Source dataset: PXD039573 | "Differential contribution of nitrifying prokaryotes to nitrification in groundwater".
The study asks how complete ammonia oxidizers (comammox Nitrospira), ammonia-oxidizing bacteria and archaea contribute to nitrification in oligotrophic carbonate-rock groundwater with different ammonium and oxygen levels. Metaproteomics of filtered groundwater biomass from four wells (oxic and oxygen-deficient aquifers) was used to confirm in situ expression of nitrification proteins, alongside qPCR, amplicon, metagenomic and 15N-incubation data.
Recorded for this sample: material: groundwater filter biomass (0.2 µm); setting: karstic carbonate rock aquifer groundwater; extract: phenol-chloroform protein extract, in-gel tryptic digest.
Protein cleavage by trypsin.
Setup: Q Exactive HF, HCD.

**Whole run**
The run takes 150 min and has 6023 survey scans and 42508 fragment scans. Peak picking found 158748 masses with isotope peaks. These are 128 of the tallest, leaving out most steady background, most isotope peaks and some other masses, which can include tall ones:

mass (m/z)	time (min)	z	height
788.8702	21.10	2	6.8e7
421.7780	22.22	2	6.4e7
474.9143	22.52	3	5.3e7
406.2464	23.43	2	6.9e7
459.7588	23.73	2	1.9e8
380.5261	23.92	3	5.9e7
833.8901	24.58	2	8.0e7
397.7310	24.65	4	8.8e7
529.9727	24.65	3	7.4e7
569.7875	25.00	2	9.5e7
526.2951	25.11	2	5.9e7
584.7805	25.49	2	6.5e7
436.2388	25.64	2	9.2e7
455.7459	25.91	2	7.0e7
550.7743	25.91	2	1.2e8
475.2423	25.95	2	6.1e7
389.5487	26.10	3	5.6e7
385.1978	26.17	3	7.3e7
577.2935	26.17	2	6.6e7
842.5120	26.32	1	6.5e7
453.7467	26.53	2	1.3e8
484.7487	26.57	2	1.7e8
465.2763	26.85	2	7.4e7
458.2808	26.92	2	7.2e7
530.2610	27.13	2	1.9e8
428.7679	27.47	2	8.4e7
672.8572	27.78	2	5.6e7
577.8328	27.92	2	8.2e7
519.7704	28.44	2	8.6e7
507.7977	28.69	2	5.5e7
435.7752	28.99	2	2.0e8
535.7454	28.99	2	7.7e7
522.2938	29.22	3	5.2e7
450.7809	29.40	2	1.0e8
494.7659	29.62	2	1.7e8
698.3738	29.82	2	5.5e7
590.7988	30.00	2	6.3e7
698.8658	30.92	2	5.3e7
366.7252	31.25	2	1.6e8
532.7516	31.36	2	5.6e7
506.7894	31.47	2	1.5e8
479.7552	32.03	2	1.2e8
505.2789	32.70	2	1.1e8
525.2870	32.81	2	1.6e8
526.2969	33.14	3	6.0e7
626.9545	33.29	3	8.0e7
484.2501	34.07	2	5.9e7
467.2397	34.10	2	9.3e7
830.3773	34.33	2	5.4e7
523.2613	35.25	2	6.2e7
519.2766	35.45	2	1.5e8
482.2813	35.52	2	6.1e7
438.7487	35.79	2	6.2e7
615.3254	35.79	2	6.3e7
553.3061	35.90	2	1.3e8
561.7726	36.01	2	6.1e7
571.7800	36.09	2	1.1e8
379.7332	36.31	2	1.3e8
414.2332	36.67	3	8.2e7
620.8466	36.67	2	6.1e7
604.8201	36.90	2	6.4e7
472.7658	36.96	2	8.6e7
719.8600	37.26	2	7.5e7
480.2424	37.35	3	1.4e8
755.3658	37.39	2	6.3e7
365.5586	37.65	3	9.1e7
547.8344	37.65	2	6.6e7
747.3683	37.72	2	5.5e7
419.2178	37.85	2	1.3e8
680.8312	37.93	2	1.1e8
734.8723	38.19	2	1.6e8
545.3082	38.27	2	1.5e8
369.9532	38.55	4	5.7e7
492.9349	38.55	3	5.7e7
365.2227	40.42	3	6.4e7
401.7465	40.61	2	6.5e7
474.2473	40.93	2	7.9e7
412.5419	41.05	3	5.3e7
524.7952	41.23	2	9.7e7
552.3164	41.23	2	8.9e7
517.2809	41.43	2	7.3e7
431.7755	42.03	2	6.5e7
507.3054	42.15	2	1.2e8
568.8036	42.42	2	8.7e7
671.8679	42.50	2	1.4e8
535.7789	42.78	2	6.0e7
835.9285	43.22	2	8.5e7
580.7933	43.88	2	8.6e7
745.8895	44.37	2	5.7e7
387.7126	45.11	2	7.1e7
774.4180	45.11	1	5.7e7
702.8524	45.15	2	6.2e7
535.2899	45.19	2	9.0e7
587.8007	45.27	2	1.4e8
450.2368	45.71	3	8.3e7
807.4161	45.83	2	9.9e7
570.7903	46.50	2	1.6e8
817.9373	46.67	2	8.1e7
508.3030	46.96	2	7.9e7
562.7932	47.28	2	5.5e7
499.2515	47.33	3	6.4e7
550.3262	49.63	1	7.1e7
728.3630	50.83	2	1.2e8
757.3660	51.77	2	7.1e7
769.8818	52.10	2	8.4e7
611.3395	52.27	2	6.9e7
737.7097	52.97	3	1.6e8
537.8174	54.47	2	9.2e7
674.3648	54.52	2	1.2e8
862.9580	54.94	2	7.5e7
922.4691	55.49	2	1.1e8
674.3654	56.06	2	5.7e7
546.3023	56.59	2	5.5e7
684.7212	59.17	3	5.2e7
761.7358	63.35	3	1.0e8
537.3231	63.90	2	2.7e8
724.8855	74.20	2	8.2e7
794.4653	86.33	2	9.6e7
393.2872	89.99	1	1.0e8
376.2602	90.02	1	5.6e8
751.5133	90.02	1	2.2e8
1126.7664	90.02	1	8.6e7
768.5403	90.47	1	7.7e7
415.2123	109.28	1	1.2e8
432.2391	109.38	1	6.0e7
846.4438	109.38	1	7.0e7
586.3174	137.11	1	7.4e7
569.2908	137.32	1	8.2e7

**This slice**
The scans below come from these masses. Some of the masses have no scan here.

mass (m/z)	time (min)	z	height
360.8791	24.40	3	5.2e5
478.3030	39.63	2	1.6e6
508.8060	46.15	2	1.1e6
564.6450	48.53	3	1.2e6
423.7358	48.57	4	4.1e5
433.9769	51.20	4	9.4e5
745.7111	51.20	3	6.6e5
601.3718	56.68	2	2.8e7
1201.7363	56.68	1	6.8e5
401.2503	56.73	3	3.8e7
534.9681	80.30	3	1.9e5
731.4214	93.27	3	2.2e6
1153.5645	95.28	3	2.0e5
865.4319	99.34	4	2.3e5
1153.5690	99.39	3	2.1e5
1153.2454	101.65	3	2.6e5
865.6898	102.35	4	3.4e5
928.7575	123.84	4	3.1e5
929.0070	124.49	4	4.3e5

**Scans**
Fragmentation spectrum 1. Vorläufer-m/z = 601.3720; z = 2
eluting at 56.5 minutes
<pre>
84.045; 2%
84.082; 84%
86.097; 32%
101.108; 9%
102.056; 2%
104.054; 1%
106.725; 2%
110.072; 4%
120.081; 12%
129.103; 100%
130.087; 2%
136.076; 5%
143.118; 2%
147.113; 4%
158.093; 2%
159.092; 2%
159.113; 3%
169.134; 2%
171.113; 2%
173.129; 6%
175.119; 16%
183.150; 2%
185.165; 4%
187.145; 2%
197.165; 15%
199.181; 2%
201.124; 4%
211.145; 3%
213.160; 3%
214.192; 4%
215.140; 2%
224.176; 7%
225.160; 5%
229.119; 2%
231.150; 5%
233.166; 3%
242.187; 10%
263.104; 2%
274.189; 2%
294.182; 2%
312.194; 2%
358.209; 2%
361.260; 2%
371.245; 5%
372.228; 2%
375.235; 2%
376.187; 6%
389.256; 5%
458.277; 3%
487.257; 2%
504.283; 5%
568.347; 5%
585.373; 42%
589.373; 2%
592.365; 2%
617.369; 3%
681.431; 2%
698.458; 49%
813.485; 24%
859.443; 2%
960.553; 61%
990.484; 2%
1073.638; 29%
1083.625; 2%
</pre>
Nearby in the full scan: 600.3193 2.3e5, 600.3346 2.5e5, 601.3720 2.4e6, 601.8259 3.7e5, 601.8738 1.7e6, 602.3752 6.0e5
Assigned peaks: imm K-NH3 = 84.08, imm L/I = 86.10, a1 = 101.11, imm F = 120.08, y1-NH3 = 158.09, internal TV-CO = 173.13, y1 = 175.12, internal LP-CO = 183.15, internal LT-CO = 187.15, internal TV = 201.12, internal LP = 211.15, a2 = 214.19, internal LT = 215.14, b2-H2O = 224.18, b2-NH3 = 225.16, internal DL = 229.12, b2 = 242.19, internal FD = 263.10, y2 = 274.19, internal PLT-H2O = 294.18, internal PLT = 312.19, y3-NH3 = 358.21, a3 = 361.26, b3-H2O = 371.25, b3-NH3 = 372.23, y3 = 375.24, internal LFD = 376.19, b3 = 389.26, b4-NH3 = 487.26, b4 = 504.28, y5-NH3 = 568.35, y5 = 585.37, a5 = 589.37, p-H2O^2 = 592.37, b5 = 617.37, y6-NH3 = 681.43, y6 = 698.46, y7 = 813.49, y8 = 960.55, y9 = 1073.64
Suggested sequence: KLFDLPLTVR (almost certain)

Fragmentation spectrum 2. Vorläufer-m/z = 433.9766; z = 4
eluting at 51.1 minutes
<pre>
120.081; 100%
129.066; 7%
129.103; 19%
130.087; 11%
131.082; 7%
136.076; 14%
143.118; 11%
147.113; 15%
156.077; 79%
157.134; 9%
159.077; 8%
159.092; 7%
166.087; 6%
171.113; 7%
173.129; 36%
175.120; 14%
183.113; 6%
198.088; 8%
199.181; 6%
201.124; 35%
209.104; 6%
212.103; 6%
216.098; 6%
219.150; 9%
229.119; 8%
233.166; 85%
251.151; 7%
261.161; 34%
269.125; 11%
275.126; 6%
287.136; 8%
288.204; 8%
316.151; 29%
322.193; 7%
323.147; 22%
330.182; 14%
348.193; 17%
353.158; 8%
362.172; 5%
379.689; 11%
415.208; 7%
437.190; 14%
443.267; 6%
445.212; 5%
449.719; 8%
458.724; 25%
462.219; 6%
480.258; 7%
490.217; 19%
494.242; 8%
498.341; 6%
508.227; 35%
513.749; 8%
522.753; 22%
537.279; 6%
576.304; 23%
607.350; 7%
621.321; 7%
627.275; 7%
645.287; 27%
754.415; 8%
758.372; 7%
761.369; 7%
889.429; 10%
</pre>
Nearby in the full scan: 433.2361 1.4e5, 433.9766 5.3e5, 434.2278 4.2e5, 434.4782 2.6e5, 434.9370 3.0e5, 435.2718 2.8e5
Assigned peaks: imm F = 120.08, internal GA = 129.07, internal AS-CO = 131.08, internal LG-CO = 143.12, y1 = 156.08, internal AS = 159.08, internal LG = 171.11, internal IS-CO = 173.13, internal IS-H2O = 183.11, internal GAS-H2O = 198.09, internal IS = 201.12, internal HA = 209.10, internal GAS = 216.10, internal LD = 229.12, a2 = 233.17, internal LH = 251.15, b2 = 261.16, y2-H2O = 275.13, internal GASA = 287.14, internal SLD = 316.15, y6^2 = 323.15, b3-H2O = 330.18, b3 = 348.19, internal HASG = 353.16, y7^2 = 379.69, y8^2 = 415.21, y4 = 437.19, b4-H2O = 443.27, y9-H2O^2 = 449.72, y9^2 = 458.72, y5-H2O = 490.22, y10^2 = 494.24, y5 = 508.23, y11-H2O^2 = 513.75, y11^2 = 522.75, b5 = 576.30, y6-H2O = 627.28, y6 = 645.29, y7 = 758.37
Suggested sequence: FISLDLGASALHASGHH (more likely than not)

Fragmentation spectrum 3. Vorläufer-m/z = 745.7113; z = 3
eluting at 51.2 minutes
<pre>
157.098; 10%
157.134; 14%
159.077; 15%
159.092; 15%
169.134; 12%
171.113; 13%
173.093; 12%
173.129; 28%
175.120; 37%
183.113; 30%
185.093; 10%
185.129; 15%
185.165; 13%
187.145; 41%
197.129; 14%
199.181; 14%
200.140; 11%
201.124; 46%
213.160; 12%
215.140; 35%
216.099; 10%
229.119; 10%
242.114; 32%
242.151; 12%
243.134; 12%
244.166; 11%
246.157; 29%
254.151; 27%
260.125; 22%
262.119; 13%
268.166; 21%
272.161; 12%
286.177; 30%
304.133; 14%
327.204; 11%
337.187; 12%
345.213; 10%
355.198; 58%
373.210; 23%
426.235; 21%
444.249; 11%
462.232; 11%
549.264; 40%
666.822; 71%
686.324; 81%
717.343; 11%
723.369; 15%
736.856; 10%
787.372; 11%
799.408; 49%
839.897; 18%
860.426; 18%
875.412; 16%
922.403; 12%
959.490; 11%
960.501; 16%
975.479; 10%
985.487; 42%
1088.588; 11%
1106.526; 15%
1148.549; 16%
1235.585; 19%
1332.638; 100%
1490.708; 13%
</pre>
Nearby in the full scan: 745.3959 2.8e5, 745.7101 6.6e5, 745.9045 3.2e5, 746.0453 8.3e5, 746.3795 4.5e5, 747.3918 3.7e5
Assigned peaks: internal PS-CO = 157.10, internal LA-CO = 157.13, internal SA = 159.08, imm W = 159.09, internal AT = 173.09, a2 = 173.13, y1 = 175.12, b2-H2O = 183.11, internal PS = 185.09, internal LA = 185.13, internal TL-CO = 187.15, internal TL-H2O = 197.13, b2 = 201.12, internal TL = 215.14, internal SAT-H2O = 242.11, a3 = 244.17, y2 = 246.16, b3-H2O = 254.15, internal SAT = 260.13, internal ATL-H2O = 268.17, b3 = 272.16, internal ATL = 286.18, a4 = 345.21, b4-H2O = 355.20, b4 = 373.21, y4 = 462.23, y5 = 549.26, y11^2 = 666.82, y6 = 686.32, y12^2 = 717.34, y13-H2O^2 = 736.86, y14-H2O^2 = 787.37, y7 = 799.41, y15^2 = 839.90, y16^2 = 875.41, y8 = 985.49, y9 = 1148.55, y10 = 1235.59, y11 = 1332.64, y13 = 1490.71
Suggested sequence: ISATLASTGTPSYWIHSSEAR (almost certain)

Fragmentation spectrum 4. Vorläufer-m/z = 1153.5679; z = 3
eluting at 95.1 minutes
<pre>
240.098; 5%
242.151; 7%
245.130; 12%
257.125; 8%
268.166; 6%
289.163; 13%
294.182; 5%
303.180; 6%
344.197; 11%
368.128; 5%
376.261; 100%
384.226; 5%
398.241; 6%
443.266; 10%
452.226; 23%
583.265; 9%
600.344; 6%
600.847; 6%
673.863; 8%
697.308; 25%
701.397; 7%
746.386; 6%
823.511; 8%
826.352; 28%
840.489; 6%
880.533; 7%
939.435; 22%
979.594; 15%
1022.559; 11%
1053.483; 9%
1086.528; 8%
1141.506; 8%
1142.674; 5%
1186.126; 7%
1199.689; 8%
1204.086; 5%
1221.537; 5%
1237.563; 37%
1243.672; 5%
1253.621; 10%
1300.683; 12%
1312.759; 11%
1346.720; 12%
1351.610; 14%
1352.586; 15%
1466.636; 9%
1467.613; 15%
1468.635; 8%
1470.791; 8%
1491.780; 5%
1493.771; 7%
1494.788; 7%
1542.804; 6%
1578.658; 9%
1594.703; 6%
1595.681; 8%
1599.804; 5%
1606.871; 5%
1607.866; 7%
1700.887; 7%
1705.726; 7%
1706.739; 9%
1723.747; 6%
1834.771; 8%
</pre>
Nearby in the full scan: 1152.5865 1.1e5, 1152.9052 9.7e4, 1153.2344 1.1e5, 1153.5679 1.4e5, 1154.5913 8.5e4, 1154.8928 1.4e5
Assigned peaks: internal LQ = 242.15, b2 = 245.13, internal QQ = 257.13, internal GPI = 268.17, y2 = 289.16, b3 = 344.20, internal YGM[Oxidation] = 368.13, b4 = 443.27, y3 = 452.23, y4 = 583.27, y5 = 697.31, b8 = 823.51, y6 = 826.35, b9 = 880.53, y7 = 939.44, b10 = 979.59, y8 = 1053.48, b11 = 1142.67, b12 = 1199.69, y10 = 1237.56, b13 = 1346.72, y11 = 1352.59, y12 = 1467.61, b14 = 1493.77, y13-NH3 = 1578.66, y13 = 1595.68, b15 = 1606.87, b15 M+1 = 1607.87, y14-H2O = 1705.73, y14-H2O M+1 = 1706.74, y14 = 1723.75, y15-NH3 = 1834.77
Suggested sequence: FPVVGPILGVYGM[Oxidation]FLQQQDN[Deamidated]PSNIENMYNR with an M+1 precursor (more likely than not) or FPVVGPILGVYGM[Oxidation]FLQQQ[Deamidated]DNPSNIENMYNR with an M+1 precursor (less likely)

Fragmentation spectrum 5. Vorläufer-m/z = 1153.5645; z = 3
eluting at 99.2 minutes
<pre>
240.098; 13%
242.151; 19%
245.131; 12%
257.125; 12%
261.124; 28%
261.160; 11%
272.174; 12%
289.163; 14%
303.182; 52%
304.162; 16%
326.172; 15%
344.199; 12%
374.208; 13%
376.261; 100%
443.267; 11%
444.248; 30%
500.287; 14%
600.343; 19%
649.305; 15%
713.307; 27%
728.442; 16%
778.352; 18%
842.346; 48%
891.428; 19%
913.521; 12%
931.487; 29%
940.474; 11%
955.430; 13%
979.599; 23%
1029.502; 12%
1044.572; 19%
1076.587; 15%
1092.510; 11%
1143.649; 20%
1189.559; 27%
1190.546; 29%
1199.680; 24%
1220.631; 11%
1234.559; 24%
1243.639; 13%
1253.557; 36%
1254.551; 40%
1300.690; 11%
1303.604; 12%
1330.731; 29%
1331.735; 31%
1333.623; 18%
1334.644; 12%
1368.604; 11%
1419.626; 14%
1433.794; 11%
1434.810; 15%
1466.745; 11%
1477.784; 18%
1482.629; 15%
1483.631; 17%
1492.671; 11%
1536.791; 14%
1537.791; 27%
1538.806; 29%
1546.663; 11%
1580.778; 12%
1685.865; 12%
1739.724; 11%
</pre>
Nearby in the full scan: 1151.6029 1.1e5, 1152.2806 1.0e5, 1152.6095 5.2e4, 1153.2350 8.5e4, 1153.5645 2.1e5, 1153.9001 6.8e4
Assigned peaks: b2 = 245.13, y2 = 289.16, b3 = 344.20, b4 = 443.27, b5 = 500.29, y5-CH4SO = 649.31, y5 = 713.31, y6-CH4SO = 778.35, y6 = 842.35, y7-CH4SO = 891.43, y7 = 955.43, b10 = 979.60, y9-CH4SO = 1092.51, y10-CH4SO = 1189.56, b12 = 1199.68, y10 = 1253.56, y10 M+1 = 1254.55, b13 = 1330.73, b13 M+1 = 1331.74, y11 = 1368.60, b14 = 1477.78, y12 = 1483.63, y14 = 1739.72
Suggested sequence: FPVVGPILGVYGMFLQQQDN[Deamidated]PSNIENM[Oxidation]YNR with an M+1 precursor (about even) or FPVVGPILGVYGMFLQQQDNPSN[Deamidated]IENM[Oxidation]YNR with an M+1 precursor (less likely) or FPVVGPILGVYGMFLQQ[Deamidated]QDNPSNIENM[Oxidation]YNR with an M+1 precursor (less likely) or FPVVGPILGVYGMFLQQQ[Deamidated]DNPSNIENM[Oxidation]YNR with an M+1 precursor (less likely)

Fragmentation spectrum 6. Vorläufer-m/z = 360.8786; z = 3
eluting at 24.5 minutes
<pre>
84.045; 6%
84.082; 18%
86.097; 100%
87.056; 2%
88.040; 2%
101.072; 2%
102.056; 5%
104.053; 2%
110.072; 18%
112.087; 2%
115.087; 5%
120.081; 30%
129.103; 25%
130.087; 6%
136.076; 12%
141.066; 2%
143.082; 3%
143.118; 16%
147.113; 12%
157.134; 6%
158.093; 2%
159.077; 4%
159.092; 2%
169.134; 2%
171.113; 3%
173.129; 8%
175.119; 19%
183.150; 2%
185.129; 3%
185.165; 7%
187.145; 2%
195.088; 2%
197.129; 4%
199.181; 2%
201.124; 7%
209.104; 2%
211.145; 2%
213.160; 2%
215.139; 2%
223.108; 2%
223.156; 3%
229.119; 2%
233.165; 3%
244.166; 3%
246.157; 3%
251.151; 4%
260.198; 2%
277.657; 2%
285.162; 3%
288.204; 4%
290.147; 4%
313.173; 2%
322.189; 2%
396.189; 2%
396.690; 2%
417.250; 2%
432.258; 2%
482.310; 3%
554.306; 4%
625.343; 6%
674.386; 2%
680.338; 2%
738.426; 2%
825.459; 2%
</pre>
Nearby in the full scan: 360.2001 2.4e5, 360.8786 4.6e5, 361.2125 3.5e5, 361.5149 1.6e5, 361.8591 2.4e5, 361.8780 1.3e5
Assigned peaks: imm E-H2O = 84.05, imm L/I = 86.10, imm E = 102.06, imm H = 110.07, imm R-NH3 = 112.09, internal AA-CO = 115.09, internal AS-H2O = 141.07, internal AA = 143.08, a2 = 157.13, y1-NH3 = 158.09, internal AS = 159.08, internal SI-CO = 173.13, y1 = 175.12, b2 = 185.13, internal SI = 201.12, internal AH = 209.10, y4^2 = 277.66, y2 = 288.20, y5^2 = 313.17, internal IAH = 322.19, y3 = 417.25, y4 = 554.31, y5 = 625.34, y6 = 738.43, y7 = 825.46
Suggested sequence: LAASIAHEIR (almost certain)

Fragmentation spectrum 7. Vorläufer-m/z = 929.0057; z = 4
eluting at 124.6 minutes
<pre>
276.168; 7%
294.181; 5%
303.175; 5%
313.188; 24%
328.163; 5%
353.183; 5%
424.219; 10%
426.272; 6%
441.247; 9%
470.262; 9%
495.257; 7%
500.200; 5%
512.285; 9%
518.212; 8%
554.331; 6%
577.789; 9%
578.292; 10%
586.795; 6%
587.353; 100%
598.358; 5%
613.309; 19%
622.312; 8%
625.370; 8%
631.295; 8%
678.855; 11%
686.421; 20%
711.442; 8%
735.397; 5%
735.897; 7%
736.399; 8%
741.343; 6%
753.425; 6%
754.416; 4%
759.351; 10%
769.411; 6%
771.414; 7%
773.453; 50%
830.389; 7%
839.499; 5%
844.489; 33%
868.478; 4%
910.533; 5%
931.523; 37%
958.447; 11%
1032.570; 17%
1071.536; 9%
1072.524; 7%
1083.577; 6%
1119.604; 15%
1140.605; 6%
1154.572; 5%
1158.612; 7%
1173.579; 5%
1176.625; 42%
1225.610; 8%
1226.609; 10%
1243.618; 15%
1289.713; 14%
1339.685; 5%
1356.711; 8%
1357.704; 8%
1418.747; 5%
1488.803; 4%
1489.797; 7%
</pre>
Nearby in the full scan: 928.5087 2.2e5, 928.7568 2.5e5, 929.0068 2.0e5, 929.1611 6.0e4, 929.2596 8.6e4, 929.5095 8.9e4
Assigned peaks: nothing assigned
Suggested sequence: not identified

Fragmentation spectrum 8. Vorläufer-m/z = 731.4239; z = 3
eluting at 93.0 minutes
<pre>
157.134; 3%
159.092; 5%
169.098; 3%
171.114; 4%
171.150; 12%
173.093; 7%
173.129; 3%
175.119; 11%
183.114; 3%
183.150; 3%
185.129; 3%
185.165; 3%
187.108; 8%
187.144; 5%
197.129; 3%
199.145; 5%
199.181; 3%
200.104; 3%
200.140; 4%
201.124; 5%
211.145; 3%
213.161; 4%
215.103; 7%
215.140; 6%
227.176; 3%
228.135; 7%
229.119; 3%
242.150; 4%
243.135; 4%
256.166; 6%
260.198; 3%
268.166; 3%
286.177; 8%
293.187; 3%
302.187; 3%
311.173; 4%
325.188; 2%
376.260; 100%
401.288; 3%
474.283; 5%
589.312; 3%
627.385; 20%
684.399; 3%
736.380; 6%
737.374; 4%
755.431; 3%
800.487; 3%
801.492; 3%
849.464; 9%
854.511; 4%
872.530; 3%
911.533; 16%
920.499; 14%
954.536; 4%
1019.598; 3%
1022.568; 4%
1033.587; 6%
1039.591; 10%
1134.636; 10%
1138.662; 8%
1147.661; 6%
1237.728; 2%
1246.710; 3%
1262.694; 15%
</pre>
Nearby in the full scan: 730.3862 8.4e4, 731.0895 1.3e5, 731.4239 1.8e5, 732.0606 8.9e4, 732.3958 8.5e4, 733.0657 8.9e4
Assigned peaks: b2 = 173.09, y1 = 175.12, internal GLA = 242.15, b3-H2O = 268.17, b3 = 286.18, internal NIP = 325.19, y3 = 401.29, y5 = 627.39, b7 = 684.40, b8 = 755.43, y7 = 854.51, y8 = 911.53, b10 = 954.54, y9-NH3 = 1022.57, y9 = 1039.59, y10 = 1138.66, y11 = 1237.73
Suggested sequence: TAIVEGLAQAVVQGNIPELLR with an M+1 precursor (almost certain)

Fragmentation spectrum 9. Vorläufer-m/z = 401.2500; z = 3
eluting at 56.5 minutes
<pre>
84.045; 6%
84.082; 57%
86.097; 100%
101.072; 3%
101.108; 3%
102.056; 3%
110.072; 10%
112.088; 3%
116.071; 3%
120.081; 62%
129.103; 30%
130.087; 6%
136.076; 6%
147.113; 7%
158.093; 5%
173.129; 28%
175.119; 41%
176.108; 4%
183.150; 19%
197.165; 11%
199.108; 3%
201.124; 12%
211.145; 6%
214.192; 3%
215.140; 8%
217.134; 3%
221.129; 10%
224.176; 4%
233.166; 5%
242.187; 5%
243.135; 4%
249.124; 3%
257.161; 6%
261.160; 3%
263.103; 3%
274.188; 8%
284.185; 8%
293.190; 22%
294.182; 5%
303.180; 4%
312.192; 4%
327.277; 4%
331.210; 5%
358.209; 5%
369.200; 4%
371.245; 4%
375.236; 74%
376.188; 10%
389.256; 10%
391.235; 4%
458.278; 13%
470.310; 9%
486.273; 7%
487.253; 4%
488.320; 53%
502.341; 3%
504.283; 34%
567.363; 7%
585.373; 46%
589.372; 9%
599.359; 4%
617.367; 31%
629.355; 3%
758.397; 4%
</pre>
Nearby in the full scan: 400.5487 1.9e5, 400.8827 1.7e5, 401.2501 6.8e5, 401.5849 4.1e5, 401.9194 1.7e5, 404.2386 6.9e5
The same neutral mass as scan 1, at another charge and at about the same time. Recurring here: that scan's b2, b3, b4, b5, y1, y2, y3 and y5.
Assigned peaks: imm K-NH3 = 84.08, imm L/I = 86.10, a1 = 101.11, imm R-NH3 = 112.09, imm F = 120.08, y1-NH3 = 158.09, internal TV-CO = 173.13, y1 = 175.12, internal LP-CO = 183.15, internal TV = 201.12, internal LP = 211.15, a2 = 214.19, internal LT = 215.14, b2-H2O = 224.18, internal LF-CO = 233.17, b2 = 242.19, y2-NH3 = 257.16, internal LF = 261.16, internal FD = 263.10, y2 = 274.19, y5-H2O^2 = 284.19, y5^2 = 293.19, internal PLT-H2O = 294.18, internal PLT = 312.19, y3-NH3 = 358.21, b3-H2O = 371.25, y3 = 375.24, internal LFD = 376.19, b3 = 389.26, y4-H2O = 470.31, b4-H2O = 486.27, b4-NH3 = 487.25, y4 = 488.32, b4 = 504.28, y5-H2O = 567.36, y5 = 585.37, a5 = 589.37, b5-H2O = 599.36, b5 = 617.37
Suggested sequence: KLFDLPLTVR (almost certain)

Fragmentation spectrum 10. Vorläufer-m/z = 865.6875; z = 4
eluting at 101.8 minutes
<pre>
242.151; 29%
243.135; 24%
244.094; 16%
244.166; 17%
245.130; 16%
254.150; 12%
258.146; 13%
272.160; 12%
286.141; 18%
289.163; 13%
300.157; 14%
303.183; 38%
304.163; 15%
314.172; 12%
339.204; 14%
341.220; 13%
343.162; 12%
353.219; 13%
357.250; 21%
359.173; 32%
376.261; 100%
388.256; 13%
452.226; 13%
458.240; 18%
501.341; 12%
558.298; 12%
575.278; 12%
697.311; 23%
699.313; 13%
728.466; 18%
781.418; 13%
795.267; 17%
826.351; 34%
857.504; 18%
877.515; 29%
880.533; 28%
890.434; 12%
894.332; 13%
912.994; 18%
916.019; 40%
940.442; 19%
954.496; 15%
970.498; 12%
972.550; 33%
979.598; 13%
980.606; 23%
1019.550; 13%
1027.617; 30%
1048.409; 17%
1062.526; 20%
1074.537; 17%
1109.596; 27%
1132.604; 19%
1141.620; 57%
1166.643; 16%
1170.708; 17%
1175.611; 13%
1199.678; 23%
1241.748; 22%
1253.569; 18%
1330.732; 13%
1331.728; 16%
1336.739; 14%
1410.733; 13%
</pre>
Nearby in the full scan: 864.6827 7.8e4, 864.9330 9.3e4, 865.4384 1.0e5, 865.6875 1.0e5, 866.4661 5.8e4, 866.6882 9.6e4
Assigned peaks: b2 = 245.13, y2 = 289.16, y3 = 452.23, y5 = 697.31, y6 = 826.35, b9 = 880.53, b10 = 979.60, b10 M+1 = 980.61, b12 = 1199.68
Suggested sequence: FPVVGPILGVYGM[Oxidation]FLQQQDNPSNIENMYNR with an M+3 precursor (about even) or FPVVGPILGVYGMFLQQQDNP[Oxidation]SNIENMYNR with an M+3 precursor (less likely)
Positional isomers that this scan does not fully resolve.

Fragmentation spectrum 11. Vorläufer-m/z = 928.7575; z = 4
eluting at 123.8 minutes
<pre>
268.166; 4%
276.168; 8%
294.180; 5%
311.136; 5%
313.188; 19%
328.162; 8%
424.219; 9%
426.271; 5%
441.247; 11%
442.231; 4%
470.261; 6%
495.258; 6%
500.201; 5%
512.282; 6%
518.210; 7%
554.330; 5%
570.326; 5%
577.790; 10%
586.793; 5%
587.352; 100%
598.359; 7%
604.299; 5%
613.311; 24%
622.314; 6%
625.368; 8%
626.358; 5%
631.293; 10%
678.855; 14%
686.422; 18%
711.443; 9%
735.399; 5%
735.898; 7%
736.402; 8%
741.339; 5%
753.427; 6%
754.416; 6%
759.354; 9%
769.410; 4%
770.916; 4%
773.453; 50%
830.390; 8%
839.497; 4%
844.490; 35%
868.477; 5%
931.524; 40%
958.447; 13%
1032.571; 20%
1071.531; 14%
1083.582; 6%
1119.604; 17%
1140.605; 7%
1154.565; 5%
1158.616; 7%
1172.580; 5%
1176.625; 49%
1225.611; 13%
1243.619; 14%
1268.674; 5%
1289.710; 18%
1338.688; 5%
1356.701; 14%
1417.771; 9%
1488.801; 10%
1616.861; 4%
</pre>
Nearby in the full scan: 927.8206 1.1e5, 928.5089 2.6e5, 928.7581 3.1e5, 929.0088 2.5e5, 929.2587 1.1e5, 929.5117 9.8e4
Assigned peaks: nothing assigned
Suggested sequence: not identified

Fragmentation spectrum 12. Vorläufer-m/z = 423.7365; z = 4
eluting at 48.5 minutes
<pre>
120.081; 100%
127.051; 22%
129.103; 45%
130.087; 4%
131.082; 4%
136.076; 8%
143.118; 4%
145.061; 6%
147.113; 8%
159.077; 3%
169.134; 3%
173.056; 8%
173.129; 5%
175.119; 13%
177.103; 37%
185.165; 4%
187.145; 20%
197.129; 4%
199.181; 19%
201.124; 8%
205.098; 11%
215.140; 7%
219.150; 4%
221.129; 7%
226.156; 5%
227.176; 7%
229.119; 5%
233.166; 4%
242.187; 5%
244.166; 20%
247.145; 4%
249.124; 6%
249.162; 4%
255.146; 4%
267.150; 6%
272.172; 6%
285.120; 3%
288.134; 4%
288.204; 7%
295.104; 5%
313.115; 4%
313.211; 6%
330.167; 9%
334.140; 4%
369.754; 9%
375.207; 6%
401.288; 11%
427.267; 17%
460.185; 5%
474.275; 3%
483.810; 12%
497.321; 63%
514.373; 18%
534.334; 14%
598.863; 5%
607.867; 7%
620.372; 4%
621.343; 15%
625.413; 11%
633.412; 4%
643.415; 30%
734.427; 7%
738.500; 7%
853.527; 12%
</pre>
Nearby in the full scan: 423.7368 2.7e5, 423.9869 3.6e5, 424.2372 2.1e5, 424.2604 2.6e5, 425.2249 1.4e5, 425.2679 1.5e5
Assigned peaks: imm F = 120.08, internal GT-CO = 131.08, a2 = 145.06, internal GT = 159.08, b2 = 173.06, y1 = 175.12, internal TI-CO = 187.15, internal TI-H2O = 197.13, internal ID-CO = 201.12, internal TI = 215.14, internal TF-CO = 221.13, internal KP = 226.16, internal ID = 229.12, internal LK = 242.19, internal TF = 249.12, y4^2 = 249.16, y2-NH3 = 255.15, y2 = 272.17, b4-H2O = 313.12, y5^2 = 313.21, internal TID = 330.17, y6^2 = 369.75, y7^2 = 427.27, b5-H2O = 460.19, y8^2 = 483.81, y4 = 497.32, y9^2 = 534.33, y10-H2O^2 = 598.86, y10^2 = 607.87, y5 = 625.41, y6 = 738.50, y7 = 853.53
Suggested sequence: GDGTFFTIDLKPKPR (almost certain)

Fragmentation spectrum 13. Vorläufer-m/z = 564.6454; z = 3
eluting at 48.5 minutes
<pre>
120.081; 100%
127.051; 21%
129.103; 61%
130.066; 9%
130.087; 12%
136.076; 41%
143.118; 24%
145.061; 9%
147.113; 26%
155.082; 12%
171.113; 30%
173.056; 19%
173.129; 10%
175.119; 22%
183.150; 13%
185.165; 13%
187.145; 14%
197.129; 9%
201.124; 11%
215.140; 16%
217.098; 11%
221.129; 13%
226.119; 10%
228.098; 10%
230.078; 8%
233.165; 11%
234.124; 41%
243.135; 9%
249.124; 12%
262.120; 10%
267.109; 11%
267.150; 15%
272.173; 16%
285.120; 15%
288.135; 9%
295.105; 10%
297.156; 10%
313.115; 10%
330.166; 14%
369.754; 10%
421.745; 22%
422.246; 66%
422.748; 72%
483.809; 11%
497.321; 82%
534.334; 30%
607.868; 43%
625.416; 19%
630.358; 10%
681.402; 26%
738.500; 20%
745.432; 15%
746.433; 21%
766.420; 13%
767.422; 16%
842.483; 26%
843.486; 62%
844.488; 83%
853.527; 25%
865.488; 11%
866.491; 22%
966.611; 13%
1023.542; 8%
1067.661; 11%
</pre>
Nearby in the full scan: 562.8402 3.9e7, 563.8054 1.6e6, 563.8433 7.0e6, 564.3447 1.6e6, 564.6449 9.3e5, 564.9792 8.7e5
The same neutral mass as scan 12, in a different charge state and at about the same time. Shared peaks include that scan's y4, y5, y6, y6^2, y7, y8^2, y9^2 and y10^2.
Assigned peaks: imm F = 120.08, a2 = 145.06, b2 = 173.06, y1 = 175.12, b3 = 230.08, y2 = 272.17, b4-H2O = 313.12, internal TID = 330.17, y6^2 = 369.75, y8^2 = 483.81, y4 = 497.32, y9^2 = 534.33, y10^2 = 607.87, y5 = 625.42, y11^2 = 681.40, y6 = 738.50, y7 = 853.53, y8 = 966.61, y9 = 1067.66
Suggested sequence: GDGTFFTIDLKPKPR (almost certain)

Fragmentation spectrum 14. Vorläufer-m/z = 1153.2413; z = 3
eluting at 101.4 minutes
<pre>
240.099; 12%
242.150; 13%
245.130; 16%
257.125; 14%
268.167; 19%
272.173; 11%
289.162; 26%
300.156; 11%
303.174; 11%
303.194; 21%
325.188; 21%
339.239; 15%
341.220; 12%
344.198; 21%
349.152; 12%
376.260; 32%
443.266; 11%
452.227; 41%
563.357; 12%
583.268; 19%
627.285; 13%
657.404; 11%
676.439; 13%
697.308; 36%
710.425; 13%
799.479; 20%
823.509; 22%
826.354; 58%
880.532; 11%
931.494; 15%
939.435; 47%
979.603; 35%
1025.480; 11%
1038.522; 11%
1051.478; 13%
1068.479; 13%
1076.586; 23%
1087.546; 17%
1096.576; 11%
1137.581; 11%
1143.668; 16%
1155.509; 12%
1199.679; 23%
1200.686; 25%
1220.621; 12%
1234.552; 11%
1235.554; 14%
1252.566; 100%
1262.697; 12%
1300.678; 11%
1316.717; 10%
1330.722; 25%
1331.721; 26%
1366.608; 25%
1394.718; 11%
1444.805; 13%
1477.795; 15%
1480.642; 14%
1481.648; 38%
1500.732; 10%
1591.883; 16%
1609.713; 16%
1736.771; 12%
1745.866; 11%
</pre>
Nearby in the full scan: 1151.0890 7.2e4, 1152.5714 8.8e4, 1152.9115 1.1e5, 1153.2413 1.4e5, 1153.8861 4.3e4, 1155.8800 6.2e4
Assigned peaks: b2 = 245.13, internal GPI = 268.17, y2 = 289.16, b3 = 344.20, b4 = 443.27, y3 = 452.23, internal PVVGPI = 563.36, y4 = 583.27, y10^2 = 627.29, y5 = 697.31, b7 = 710.43, b8 = 823.51, y6 = 826.35, b9 = 880.53, y7 = 939.44, b10 = 979.60, b12 = 1199.68, b12 M+1 = 1200.69, y10-H2O = 1235.55, b13 = 1330.72, b13 M+1 = 1331.72, b14 = 1477.80
Suggested sequence: FPVVGPILGVYGMFLQQQDNP[Oxidation]SNIENMYNR with an M+1 precursor (highly likely) or FPVVGPILGVYGM[Oxidation]FLQQQDNPSNIENMYNR with an M+1 precursor (less likely)
Positional isomers that this scan does not fully resolve.

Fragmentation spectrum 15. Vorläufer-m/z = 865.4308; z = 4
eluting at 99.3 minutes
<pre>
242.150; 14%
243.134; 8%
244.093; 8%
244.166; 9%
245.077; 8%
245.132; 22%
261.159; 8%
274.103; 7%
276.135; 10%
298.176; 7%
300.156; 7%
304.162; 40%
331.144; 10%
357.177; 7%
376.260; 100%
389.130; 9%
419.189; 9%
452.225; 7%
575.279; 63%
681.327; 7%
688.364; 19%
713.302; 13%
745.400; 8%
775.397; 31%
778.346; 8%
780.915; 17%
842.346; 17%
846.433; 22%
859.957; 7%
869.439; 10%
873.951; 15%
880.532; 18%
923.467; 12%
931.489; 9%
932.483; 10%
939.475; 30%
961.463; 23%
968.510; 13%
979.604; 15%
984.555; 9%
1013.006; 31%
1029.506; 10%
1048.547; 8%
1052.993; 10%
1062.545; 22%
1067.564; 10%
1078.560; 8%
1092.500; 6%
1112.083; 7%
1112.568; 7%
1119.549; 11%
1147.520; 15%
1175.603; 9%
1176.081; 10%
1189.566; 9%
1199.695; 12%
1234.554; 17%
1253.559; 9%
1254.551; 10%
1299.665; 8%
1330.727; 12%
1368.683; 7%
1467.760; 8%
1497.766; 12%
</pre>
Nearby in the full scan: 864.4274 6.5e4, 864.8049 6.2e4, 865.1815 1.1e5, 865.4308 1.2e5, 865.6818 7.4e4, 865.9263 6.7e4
Assigned peaks: b2 = 245.13, y3 = 452.23, y5 = 713.30, y6-CH4SO = 778.35, y6 = 842.35, b9 = 880.53, b10 = 979.60, y10-CH4SO = 1189.57, b12 = 1199.70, y10 = 1253.56, b13 = 1330.73
Suggested sequence: FPVVGPILGVYGMFLQQQDNPSNIENM[Oxidation]YNR with an M+2 precursor (highly likely)

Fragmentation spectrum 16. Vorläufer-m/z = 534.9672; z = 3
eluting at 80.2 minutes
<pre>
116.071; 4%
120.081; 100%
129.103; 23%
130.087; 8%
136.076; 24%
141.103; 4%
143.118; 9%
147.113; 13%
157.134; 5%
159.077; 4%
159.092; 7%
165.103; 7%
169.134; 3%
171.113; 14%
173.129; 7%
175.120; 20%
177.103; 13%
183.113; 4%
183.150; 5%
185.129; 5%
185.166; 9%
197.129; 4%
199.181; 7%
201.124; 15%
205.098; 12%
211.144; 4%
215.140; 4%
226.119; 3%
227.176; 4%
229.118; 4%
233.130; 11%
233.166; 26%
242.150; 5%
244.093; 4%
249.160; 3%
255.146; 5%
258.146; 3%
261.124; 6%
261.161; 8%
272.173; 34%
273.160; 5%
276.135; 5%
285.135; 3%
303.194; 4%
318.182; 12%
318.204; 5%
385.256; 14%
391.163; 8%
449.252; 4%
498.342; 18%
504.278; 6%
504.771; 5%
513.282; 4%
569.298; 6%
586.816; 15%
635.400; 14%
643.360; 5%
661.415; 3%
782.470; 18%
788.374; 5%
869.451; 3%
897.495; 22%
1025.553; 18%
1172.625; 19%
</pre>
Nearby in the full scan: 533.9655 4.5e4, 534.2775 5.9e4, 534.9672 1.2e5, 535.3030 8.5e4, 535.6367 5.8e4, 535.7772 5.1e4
Assigned peaks: imm F = 120.08, a2 = 143.12, b2 = 171.11, y1 = 175.12, internal GF-CO = 177.10, internal IP-CO = 183.15, internal LI-CO = 199.18, internal GF = 205.10, internal IP = 211.14, internal LI = 227.18, internal FI-CO = 233.17, internal QD = 244.09, y2-NH3 = 255.15, internal FI = 261.16, y2 = 272.17, internal FQ = 276.14, internal FH = 285.14, b3 = 318.18, y5^2 = 318.20, y3 = 385.26, internal FQD = 391.16, y7^2 = 449.25, y4 = 498.34, y8-H2O^2 = 504.28, y8-NH3^2 = 504.77, y8^2 = 513.28, y9^2 = 586.82, y5 = 635.40, y10^2 = 643.36, y6 = 782.47, y7 = 897.50, y8 = 1025.55, y9 = 1172.63
Suggested sequence: IGFIFQDFHLIPR (almost certain)

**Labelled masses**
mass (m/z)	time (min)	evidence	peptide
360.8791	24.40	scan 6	LAASIAHEIR
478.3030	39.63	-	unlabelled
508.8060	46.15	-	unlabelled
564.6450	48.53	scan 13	GDGTFFTIDLKPKPR
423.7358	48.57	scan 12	GDGTFFTIDLKPKPR
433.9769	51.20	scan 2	FISLDLGASALHASGHH (uncertain)
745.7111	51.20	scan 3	ISATLASTGTPSYWIHSSEAR
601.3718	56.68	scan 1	KLFDLPLTVR
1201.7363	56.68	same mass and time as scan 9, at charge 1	KLFDLPLTVR
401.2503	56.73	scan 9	KLFDLPLTVR
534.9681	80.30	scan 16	IGFIFQDFHLIPR
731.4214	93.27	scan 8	TAIVEGLAQAVVQGNIPELLR with an M+1 precursor
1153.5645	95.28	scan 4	FPVVGPILGVYGM[Oxidation]FLQQQDN[Deamidated]PSNIENMYNR with an M+1 precursor (uncertain)
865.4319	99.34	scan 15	FPVVGPILGVYGMFLQQQDNPSNIENM[Oxidation]YNR with an M+2 precursor
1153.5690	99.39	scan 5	FPVVGPILGVYGMFLQQQDN[Deamidated]PSNIENM[Oxidation]YNR with an M+1 precursor (uncertain)
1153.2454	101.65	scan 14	FPVVGPILGVYGMFLQQQDNP[Oxidation]SNIENMYNR with an M+1 precursor (site uncertain)
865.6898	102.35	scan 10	FPVVGPILGVYGM[Oxidation]FLQQQDNPSNIENMYNR with an M+3 precursor (uncertain)
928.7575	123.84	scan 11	unlabelled
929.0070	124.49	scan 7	unlabelled